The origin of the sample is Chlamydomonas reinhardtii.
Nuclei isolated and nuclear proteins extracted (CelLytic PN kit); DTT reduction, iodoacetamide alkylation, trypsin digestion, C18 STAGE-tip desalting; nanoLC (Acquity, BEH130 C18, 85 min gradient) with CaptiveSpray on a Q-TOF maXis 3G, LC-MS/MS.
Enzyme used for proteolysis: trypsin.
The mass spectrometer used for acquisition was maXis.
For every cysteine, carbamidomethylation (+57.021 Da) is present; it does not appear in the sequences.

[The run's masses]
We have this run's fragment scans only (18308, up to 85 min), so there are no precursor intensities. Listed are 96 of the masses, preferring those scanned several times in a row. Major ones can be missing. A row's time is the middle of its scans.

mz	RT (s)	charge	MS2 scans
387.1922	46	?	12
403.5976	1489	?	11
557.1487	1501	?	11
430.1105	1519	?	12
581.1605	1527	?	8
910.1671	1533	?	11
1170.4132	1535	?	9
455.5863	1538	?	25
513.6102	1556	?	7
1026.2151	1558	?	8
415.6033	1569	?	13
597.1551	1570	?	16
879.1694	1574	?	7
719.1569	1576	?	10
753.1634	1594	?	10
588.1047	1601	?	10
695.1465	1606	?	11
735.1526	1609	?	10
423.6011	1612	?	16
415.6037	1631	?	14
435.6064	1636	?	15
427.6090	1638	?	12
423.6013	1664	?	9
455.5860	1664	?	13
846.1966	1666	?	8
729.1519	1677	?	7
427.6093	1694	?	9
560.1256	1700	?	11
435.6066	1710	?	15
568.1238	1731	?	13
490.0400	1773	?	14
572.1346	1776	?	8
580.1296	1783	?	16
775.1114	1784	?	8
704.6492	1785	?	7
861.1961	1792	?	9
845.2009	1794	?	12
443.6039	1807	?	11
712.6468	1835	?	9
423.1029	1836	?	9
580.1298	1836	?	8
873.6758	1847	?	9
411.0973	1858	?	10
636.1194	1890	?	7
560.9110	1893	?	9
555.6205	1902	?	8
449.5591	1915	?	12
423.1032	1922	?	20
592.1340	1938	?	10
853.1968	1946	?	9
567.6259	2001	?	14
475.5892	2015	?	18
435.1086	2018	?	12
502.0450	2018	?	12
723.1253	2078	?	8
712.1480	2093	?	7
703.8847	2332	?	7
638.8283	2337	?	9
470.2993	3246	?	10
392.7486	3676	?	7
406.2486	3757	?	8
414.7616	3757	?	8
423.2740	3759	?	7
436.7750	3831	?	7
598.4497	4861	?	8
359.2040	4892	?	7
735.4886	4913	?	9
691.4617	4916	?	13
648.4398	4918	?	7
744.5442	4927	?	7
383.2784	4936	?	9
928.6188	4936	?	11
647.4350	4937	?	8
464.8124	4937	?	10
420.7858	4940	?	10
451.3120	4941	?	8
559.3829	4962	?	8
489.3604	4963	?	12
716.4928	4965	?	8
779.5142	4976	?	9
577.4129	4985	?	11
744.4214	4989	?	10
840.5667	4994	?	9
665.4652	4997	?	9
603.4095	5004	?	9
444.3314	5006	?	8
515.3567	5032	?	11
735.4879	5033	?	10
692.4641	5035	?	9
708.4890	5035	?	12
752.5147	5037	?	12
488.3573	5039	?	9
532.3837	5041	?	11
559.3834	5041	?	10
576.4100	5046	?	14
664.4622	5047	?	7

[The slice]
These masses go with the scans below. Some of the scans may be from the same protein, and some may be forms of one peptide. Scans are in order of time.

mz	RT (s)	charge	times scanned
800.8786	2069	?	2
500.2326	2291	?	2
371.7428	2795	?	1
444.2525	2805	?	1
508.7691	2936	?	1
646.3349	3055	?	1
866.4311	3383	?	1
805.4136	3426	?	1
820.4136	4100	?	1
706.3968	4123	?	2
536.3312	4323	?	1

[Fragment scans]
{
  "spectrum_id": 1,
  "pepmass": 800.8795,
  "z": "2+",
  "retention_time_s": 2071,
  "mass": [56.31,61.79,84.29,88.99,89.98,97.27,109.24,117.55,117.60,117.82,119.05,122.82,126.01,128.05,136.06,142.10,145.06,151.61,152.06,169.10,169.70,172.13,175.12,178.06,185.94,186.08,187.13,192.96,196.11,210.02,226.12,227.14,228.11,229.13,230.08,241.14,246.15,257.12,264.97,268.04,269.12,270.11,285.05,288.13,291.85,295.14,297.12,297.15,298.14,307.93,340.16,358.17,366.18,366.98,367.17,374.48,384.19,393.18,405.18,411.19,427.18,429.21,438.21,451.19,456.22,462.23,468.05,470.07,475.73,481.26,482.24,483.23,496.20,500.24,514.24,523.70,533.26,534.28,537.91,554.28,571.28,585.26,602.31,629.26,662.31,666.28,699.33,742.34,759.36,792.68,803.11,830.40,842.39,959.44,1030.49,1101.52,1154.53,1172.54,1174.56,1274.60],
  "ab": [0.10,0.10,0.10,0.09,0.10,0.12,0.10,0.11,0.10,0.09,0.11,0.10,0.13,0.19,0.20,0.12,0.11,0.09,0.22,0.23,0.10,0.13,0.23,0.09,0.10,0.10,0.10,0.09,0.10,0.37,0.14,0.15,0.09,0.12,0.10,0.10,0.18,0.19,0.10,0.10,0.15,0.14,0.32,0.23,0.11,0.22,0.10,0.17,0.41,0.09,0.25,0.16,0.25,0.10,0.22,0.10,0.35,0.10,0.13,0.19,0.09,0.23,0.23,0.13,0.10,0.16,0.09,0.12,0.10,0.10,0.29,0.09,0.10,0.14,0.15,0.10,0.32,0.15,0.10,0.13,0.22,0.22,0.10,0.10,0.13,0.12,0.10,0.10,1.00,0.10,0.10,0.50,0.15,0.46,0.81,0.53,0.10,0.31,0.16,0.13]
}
Putative peptide: AAAGGTAAAEAPEASEAR
Match probability: 99%
From: BP28 C-terminal domain-containing protein (CHLRE_12g548000v5, A0A2K3D6D3)
Assigned peaks: y1 (175.12); internal-AGG (186.08); b3-H2O (196.11); y2-NH3 (229.13); y2 (246.15); internal-AAGG (257.12); internal-EAP (298.14); y3-NH3 (358.17); b6-H2O (411.19); internal-EAPE (427.18); b6 (429.21); y4 (462.23); b7-H2O (482.24); b7 (500.24); y5 (533.26); b8 (571.28); y6 (662.31); y7-NH3 (742.34); y7 (759.36); y8 (830.40); b11 (842.39); y9 (959.44); y10 (1030.49); y11 (1101.52); y12-H2O (1154.53); y12 (1172.54)

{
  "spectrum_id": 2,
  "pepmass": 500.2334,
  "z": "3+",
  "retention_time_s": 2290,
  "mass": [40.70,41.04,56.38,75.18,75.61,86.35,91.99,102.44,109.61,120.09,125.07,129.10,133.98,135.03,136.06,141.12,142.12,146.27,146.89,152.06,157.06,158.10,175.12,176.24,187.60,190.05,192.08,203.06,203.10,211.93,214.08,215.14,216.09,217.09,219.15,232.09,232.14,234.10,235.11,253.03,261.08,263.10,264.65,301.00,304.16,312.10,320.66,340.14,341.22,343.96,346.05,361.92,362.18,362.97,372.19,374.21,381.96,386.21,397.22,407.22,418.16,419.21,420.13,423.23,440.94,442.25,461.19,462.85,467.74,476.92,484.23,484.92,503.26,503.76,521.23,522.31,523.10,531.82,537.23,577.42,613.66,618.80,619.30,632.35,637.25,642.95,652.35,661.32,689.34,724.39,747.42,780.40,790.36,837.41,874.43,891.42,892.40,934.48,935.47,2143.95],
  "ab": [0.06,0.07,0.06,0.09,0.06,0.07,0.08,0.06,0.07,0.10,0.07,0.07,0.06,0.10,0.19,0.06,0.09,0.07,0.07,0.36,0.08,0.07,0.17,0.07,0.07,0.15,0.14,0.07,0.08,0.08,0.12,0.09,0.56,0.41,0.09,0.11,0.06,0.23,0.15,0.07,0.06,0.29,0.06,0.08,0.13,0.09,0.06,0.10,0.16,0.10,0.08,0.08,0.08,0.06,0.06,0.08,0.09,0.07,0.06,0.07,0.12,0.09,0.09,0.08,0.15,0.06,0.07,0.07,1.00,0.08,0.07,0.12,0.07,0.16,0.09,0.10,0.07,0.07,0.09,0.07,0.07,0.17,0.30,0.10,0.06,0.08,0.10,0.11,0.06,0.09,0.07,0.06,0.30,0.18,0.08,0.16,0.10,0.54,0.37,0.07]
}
Putative peptide: FDSSGAPGGGKDTFR
Match probability: 99%
From: rRNA biogenesis protein RRP36 (CHLRE_09g401663v5, A0A2K3DF15)
Assigned peaks: y1 (175.12); internal-SSG-H2O (214.08); internal-SSG (232.09); a2 (235.11); b2 (263.10); internal-PGGGK (397.22); y8²⁺ (419.21); y3 (423.23); y9²⁺ (467.74); y10²⁺ (503.26); y4-NH3 (521.23); y13²⁺ (618.80); y7 (780.40); y8 (837.41); y9 (934.48)

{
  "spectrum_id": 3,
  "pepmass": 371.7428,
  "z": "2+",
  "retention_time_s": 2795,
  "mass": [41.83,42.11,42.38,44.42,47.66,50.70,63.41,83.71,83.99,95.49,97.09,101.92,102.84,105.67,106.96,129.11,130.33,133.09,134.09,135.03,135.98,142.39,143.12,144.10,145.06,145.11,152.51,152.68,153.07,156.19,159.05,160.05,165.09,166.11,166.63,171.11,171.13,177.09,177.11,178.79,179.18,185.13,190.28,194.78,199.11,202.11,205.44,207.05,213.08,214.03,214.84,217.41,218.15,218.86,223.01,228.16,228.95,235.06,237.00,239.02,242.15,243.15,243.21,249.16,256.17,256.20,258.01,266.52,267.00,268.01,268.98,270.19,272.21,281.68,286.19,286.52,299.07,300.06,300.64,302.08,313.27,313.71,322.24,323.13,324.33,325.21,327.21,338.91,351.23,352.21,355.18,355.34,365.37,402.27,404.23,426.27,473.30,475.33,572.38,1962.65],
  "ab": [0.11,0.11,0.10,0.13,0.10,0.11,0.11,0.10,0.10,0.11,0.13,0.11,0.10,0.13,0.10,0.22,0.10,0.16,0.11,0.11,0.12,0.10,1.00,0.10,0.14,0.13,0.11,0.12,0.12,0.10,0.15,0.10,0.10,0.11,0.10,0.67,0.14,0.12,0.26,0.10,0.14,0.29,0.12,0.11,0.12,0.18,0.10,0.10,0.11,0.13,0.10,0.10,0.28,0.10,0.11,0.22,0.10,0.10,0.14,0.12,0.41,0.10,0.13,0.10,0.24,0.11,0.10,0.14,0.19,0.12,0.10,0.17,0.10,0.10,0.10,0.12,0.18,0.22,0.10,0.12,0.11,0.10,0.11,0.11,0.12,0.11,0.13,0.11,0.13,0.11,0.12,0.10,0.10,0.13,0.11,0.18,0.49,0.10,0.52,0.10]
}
Putative peptide: GIVAALAK
Match probability: 85%
Runners-up: none of these [15%]
From: BP28 C-terminal domain-containing protein (CHLRE_12g548000v5, A0A2K3D6D3)
Assigned peaks: a2 (143.12); b2 (171.11); y2 (218.15); internal-VAA (242.15); b3 (270.19); internal-AALA (327.21); y4 (402.27); y5 (473.30); y6 (572.38)

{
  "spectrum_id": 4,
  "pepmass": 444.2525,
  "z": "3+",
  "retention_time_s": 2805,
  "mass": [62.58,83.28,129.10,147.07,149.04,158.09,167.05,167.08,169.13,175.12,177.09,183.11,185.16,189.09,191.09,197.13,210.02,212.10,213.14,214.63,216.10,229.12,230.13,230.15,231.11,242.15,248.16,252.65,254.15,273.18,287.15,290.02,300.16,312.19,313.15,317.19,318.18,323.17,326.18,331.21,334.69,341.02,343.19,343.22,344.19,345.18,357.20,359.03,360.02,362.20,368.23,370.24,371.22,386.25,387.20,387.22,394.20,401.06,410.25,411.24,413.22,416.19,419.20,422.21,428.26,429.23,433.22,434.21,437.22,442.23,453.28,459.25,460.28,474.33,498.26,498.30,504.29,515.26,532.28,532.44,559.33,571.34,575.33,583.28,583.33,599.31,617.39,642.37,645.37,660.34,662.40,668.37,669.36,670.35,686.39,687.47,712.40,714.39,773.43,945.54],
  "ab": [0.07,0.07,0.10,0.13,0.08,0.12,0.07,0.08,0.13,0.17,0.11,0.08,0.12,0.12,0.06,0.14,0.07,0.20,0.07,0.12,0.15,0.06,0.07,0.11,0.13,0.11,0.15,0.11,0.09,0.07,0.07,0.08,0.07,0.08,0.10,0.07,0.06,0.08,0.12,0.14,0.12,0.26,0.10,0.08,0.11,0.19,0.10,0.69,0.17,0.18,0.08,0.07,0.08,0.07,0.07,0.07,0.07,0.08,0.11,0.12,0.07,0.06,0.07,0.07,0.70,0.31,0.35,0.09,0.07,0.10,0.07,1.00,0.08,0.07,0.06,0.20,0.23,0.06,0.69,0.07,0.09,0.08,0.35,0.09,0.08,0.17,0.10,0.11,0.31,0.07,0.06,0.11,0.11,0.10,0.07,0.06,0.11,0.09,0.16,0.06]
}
Putative peptide: FREVIQVPNTK
Match probability: 99%
From: rRNA biogenesis protein RRP36 (CHLRE_09g401663v5, A0A2K3DF15)
Assigned peaks: y1-H2O (129.10); y4²⁺ (230.13); y2-H2O (230.15); y2 (248.16); b2-NH3 (287.15); y6-H2O²⁺ (334.69); y3-H2O (344.19); y3-NH3 (345.18); y3 (362.20); b6²⁺ (387.22); b3-NH3 (416.19); b3 (433.22); y4-NH3 (442.23); y4 (459.25); internal-REVI (498.30); a4 (504.29); b4-NH3 (515.26); b4 (532.28); y10-H2O²⁺ (583.33); b5 (645.37); y6-H2O (668.37); y6-NH3 (669.36); y6 (686.39); b6 (773.43)

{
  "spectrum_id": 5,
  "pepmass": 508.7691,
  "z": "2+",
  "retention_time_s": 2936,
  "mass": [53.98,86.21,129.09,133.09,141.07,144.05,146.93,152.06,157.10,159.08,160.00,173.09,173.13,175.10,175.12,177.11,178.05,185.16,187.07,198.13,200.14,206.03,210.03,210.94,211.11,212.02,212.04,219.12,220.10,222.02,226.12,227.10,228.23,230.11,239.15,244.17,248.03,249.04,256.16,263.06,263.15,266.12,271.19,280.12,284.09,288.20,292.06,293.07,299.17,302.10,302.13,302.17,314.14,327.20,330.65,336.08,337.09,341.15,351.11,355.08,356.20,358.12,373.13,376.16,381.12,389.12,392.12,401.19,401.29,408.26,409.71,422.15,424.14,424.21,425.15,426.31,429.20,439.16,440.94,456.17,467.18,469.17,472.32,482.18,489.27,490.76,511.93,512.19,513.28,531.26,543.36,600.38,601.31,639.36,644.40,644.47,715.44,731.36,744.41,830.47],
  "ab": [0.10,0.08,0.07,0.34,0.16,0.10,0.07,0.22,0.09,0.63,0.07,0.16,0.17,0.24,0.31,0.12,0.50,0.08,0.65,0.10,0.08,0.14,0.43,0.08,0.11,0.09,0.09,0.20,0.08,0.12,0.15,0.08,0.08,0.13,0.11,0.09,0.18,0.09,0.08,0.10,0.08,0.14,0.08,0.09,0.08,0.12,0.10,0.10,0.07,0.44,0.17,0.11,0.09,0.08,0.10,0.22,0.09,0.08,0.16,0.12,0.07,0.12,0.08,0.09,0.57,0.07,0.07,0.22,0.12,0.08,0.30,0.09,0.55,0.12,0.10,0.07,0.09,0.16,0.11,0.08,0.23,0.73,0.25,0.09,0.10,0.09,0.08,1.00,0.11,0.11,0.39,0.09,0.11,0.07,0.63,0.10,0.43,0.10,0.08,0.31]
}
Putative peptide: DADATAALLR
Match probability: 99%
From: BP28 C-terminal domain-containing protein (CHLRE_12g548000v5, A0A2K3D6D3)
Assigned peaks: a2 (159.08); y1 (175.12); b2 (187.07); internal-AAL (256.16); b3-H2O (284.09); y2 (288.20); b3 (302.10); b4 (373.13); y3 (401.29); b5-H2O (456.17); y4 (472.32); y5 (543.36); y6 (644.40); y7 (715.44); y8 (830.47)

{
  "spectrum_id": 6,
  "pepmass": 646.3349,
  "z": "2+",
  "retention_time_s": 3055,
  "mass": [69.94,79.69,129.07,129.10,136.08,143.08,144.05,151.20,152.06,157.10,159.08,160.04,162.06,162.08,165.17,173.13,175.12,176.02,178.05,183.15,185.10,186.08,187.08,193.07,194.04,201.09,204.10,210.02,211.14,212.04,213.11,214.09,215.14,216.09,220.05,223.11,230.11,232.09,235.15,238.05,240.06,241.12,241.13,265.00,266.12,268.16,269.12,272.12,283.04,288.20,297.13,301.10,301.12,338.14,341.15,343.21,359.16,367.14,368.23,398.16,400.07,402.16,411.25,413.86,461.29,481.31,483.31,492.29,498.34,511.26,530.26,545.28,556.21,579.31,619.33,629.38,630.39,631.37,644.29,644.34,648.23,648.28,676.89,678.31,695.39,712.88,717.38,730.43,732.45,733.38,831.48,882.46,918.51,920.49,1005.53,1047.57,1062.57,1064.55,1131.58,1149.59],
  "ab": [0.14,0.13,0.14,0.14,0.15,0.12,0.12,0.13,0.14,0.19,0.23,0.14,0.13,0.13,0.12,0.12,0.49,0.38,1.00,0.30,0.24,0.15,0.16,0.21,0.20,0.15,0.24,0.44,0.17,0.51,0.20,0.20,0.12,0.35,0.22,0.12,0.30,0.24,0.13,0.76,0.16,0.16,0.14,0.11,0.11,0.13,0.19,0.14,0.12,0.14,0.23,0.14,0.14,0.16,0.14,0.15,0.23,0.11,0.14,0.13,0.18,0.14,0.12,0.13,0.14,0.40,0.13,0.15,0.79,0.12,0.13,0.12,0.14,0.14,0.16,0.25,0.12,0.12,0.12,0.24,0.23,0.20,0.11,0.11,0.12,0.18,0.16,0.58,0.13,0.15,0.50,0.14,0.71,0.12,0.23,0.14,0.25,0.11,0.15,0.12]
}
Putative peptide: AASGSSTTMPLLR
Match probability: 99%
From: BP28 C-terminal domain-containing protein (CHLRE_12g548000v5, A0A2K3D6D3)
Assigned peaks: y1 (175.12); b3 (230.11); internal-SGS (232.09); b4-H2O (269.12); y2 (288.20); y4-NH3 (481.31); y4 (498.34); y5 (629.38); y6 (730.43); y7 (831.48); y8 (918.51); y9 (1005.53); y10 (1062.57); y11-H2O (1131.58); y11 (1149.59)

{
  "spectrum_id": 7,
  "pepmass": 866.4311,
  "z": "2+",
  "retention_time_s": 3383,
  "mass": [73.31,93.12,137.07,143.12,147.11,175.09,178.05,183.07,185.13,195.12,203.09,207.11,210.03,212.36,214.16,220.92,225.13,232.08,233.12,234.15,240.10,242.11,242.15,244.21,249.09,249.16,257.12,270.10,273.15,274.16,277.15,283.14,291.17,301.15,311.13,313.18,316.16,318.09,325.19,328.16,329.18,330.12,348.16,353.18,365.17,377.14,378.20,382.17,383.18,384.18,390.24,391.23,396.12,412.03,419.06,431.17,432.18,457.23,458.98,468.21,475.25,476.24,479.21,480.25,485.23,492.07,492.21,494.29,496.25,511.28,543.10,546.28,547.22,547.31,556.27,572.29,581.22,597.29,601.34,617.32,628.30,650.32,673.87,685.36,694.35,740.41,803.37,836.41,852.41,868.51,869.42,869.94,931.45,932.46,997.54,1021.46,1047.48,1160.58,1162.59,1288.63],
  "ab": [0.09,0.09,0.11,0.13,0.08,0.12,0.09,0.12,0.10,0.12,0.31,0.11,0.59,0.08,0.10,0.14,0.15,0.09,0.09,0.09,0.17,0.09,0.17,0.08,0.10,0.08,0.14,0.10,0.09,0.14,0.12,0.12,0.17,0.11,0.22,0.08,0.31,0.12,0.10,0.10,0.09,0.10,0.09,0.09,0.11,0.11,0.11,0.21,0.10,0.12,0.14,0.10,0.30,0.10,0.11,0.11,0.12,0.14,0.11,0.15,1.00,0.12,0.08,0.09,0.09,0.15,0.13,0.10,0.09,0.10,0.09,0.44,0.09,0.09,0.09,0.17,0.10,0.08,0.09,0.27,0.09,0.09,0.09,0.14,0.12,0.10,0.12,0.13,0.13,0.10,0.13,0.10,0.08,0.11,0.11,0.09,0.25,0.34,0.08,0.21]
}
Putative peptide: MALQQLDSDLAAPSGSK
Match probability: 99%
From: BP28 C-terminal domain-containing protein (CHLRE_12g548000v5, A0A2K3D6D3)
Assigned peaks: y1 (147.11); a2 (175.09); b2 (203.09); y2 (234.15); y3-H2O (273.15); y3 (291.17); internal-ALQ (313.18); b3 (316.16); internal-DSD (318.09); y4 (378.20); y5-H2O (457.23); y5 (475.25); internal-QQLD (485.23); y6 (546.28); b5 (572.29); y7 (617.32); b6 (685.36); b8-H2O (869.42); y10 (932.46); y11 (1047.48); y12 (1160.58); y13 (1288.63)

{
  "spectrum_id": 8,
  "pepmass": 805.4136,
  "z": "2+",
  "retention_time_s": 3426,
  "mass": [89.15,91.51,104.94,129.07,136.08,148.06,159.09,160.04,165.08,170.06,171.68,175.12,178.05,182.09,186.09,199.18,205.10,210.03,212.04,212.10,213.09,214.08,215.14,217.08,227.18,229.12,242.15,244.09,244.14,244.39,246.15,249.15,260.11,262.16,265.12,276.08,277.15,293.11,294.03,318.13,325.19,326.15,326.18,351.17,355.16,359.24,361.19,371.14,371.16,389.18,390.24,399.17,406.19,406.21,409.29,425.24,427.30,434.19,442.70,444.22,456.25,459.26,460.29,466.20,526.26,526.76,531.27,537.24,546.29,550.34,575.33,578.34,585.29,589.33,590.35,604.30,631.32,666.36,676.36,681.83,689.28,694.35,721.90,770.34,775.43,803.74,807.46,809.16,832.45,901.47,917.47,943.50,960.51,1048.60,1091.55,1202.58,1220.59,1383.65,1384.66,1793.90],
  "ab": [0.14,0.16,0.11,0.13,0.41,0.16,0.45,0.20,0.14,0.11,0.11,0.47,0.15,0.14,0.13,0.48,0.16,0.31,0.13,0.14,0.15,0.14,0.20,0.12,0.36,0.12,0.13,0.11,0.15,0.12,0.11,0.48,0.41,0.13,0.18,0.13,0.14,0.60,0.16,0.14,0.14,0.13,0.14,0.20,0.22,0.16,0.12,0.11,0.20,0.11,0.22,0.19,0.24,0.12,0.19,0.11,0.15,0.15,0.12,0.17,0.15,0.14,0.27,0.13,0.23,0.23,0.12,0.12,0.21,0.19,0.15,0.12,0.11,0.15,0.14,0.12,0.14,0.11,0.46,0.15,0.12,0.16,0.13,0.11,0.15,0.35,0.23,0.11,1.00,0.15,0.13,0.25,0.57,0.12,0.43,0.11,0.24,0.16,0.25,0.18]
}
Putative peptide: ILYEMQGVSETIAR
Match probability: 99%
From: Large ribosomal subunit protein uL16c (rpl16, P05726)
Assigned peaks: immonium Y (136.08); y1 (175.12); a2 (199.18); b2 (227.18); internal-SET (318.13); y3 (359.24); b3 (390.24); y4 (460.29); internal-LYEM (537.24); y10²⁺ (546.29); y5 (589.33); y6 (676.36); y7 (775.43); y8 (832.45); y9-NH3 (943.50); y9 (960.51); y10 (1091.55); y11-H2O (1202.58); y11 (1220.59); y12 (1383.65); y12 M+1 (1384.66)

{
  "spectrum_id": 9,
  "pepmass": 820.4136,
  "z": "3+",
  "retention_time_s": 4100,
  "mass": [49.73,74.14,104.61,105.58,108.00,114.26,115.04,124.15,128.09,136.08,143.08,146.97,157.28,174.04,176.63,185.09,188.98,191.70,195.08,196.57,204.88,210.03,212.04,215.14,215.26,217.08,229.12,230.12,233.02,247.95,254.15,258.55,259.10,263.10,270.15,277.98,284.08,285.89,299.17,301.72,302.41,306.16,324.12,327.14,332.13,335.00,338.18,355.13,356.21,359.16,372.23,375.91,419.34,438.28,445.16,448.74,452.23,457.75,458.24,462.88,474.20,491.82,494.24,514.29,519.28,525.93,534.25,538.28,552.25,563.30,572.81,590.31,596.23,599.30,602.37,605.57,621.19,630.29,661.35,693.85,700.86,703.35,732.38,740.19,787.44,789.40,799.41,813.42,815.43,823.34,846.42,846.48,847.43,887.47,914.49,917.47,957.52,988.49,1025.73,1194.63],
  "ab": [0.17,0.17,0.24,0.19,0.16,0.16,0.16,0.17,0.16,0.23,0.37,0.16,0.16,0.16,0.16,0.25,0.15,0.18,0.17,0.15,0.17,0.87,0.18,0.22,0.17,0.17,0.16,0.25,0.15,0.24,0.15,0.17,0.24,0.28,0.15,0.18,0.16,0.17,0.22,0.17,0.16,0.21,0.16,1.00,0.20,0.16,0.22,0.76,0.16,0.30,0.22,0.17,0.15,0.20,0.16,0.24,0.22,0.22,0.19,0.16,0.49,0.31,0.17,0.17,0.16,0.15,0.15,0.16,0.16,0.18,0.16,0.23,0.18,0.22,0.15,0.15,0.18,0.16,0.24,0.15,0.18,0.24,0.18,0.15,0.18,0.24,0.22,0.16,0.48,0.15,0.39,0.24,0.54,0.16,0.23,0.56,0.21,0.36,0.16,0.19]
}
Putative peptide: SRELSELVAASAADAAAGGAAAAAAMR
Match probability: 90%
From: BP28 C-terminal domain-containing protein (CHLRE_12g548000v5, A0A2K3D6D3)
Assigned peaks: y2 (306.16); b8-H2O²⁺ (448.74); b8²⁺ (457.75); y5 (519.28); b11-H2O²⁺ (563.30); y6 (590.31); b12-NH3²⁺ (599.30); y7 (661.35); b14²⁺ (700.86); y8 (732.38); y9 (789.40); b7 (815.43); y10 (846.42); b8 (914.49); y11 (917.47); y12 (988.49)

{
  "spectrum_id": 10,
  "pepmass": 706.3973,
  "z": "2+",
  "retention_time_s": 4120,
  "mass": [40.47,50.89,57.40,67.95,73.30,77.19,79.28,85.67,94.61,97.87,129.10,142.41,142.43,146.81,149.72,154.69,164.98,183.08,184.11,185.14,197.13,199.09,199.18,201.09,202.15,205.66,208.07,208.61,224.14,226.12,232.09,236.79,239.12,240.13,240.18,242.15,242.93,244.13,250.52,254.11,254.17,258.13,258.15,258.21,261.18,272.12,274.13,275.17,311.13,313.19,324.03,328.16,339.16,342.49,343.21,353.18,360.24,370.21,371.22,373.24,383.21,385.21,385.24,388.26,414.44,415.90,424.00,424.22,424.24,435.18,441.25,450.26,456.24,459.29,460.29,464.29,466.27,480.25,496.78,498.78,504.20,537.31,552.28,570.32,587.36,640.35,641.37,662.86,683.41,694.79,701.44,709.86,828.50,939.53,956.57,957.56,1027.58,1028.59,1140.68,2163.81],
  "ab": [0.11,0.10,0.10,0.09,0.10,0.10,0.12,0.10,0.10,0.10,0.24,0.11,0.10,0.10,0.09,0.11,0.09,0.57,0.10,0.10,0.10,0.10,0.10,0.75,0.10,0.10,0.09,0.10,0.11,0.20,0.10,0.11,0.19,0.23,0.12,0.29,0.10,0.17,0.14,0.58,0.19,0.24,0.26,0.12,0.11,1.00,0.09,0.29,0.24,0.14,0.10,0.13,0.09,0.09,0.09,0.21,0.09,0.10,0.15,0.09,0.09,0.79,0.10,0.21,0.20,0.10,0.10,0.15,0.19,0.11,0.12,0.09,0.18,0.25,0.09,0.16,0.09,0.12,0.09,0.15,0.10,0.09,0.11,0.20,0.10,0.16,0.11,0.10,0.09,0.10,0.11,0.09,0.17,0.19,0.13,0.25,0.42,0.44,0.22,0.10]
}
Putative peptide: (ac)-ASALAQQLQALQK
Match probability: 99%
From: BP28 C-terminal domain-containing protein (CHLRE_12g548000v5, A0A2K3D6D3)
Assigned peaks: b2-H2O (183.08); b2 (201.09); a3 (244.13); b3-H2O (254.11); b3 (272.12); y2 (275.17); internal-LAQ (313.19); internal-QQL (370.21); b4 (385.21); y3 (388.26); b5 (456.24); y4 (459.29); y5-NH3 (570.32); y5 (587.36); y12-NH3²⁺ (641.37); y6-NH3 (683.41); y7 (828.50); y8-NH3 (939.53); y9 (1027.58); y9 M+1 (1028.59); y10 (1140.68)

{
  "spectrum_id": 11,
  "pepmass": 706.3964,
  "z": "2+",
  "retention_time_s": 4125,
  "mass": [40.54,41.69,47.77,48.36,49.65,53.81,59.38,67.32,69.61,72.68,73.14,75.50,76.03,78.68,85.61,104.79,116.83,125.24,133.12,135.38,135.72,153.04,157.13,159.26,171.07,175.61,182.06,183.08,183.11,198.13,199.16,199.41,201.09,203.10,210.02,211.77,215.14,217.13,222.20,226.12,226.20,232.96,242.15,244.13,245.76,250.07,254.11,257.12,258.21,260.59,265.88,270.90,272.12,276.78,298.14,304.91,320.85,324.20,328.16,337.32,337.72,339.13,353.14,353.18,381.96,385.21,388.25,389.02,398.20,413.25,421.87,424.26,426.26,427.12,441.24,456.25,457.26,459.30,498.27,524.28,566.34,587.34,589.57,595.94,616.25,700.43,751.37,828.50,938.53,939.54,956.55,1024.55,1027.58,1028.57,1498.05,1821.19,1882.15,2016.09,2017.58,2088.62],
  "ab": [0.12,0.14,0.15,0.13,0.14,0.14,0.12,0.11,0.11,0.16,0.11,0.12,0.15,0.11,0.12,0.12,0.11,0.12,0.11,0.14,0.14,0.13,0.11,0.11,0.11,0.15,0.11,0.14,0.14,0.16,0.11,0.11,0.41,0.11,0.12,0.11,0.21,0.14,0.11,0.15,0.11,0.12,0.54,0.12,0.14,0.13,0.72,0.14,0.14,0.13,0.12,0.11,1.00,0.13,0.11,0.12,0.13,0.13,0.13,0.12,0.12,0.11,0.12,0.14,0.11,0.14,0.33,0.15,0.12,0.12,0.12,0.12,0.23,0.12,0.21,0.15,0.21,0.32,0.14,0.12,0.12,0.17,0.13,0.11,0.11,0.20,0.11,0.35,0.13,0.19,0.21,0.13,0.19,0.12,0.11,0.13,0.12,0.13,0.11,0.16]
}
Same precursor as scan 10 and at about the same time. The peaks in common include scan 10's b3, b4, b5, y3, y4, y5, y7 and y9.
Putative peptide: (ac)-ASALAQQLQALQK
Match probability: 99%
From: BP28 C-terminal domain-containing protein (CHLRE_12g548000v5, A0A2K3D6D3)
Assigned peaks: b2-H2O (183.08); b2 (201.09); a3 (244.13); b3-H2O (254.11); b3 (272.12); internal-AQQ (328.16); b4 (385.21); y3 (388.25); internal-LAQQ (441.24); b5 (456.25); y4 (459.30); internal-QQLQ (498.27); y5 (587.34); y6 (700.43); y7 (828.50); y8-NH3 (939.54); y8 (956.55); b10 (1024.55); y9 (1027.58)

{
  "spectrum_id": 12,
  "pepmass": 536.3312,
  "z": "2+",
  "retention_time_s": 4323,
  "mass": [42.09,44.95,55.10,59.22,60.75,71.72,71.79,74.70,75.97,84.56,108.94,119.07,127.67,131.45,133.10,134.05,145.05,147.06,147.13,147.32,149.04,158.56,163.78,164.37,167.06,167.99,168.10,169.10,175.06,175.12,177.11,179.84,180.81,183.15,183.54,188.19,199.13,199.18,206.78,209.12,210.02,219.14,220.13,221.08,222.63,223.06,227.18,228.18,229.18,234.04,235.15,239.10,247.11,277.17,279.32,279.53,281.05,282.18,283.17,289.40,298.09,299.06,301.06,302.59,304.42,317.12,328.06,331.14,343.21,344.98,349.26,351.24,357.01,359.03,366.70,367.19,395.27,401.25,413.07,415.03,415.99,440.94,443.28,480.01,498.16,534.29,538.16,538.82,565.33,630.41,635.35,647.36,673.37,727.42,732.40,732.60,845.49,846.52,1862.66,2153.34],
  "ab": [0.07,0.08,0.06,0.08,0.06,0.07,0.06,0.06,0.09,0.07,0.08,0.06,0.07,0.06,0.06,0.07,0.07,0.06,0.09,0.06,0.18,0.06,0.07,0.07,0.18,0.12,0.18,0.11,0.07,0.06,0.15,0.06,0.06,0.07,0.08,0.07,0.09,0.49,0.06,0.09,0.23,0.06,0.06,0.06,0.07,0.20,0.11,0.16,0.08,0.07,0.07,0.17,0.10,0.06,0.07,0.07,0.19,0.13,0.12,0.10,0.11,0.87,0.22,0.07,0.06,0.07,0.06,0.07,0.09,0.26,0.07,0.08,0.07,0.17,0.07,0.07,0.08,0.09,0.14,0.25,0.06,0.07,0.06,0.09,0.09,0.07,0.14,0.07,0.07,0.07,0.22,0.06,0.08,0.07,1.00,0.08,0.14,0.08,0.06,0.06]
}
Putative peptide: LLLPALFER
Match probability: 95%
From: BP28 C-terminal domain-containing protein (CHLRE_12g548000v5, A0A2K3D6D3)
Assigned peaks: y1 (175.12); a2 (199.18); b2 (227.18); y6²⁺ (366.70); y5 (635.35); y6 (732.40); y7 (845.49)

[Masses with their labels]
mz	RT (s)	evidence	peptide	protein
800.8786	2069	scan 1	AAAGGTAAAEAPEASEAR	BP28 C-terminal domain-containing protein (A0A2K3D6D3)
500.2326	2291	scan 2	FDSSGAPGGGKDTFR	rRNA biogenesis protein RRP36 (A0A2K3DF15)
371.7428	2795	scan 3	GIVAALAK	BP28 C-terminal domain-containing protein (A0A2K3D6D3)
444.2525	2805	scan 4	FREVIQVPNTK	rRNA biogenesis protein RRP36 (A0A2K3DF15)
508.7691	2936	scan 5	DADATAALLR	BP28 C-terminal domain-containing protein (A0A2K3D6D3)
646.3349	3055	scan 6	AASGSSTTMPLLR	BP28 C-terminal domain-containing protein (A0A2K3D6D3)
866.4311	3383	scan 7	MALQQLDSDLAAPSGSK	BP28 C-terminal domain-containing protein (A0A2K3D6D3)
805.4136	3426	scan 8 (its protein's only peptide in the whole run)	ILYEMQGVSETIAR	rpl16 (rests on one peptide)
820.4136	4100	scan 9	SRELSELVAASAADAAAGGAAAAAAMR	BP28 C-terminal domain-containing protein (A0A2K3D6D3)
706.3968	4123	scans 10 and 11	(ac)-ASALAQQLQALQK	BP28 C-terminal domain-containing protein (A0A2K3D6D3)
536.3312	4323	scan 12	LLLPALFER	BP28 C-terminal domain-containing protein (A0A2K3D6D3)

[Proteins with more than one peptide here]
- Scans 1, 3, 5, 6, 7, 9, 10, 11 and 12: 8 peptides of BP28 C-terminal domain-containing protein (CHLRE_12g548000v5, A0A2K3D6D3). These scans cover residues 2-14, 577-593, 597-614, 807-814, 824-850, 885-897, 1129-1138 and 2126-2134 of its 2536 residues.
- Scans 2 and 4: 2 peptides of rRNA biogenesis protein RRP36 (CHLRE_09g401663v5, A0A2K3DF15). These scans cover residues 213-223 and 229-243 of its 371 residues.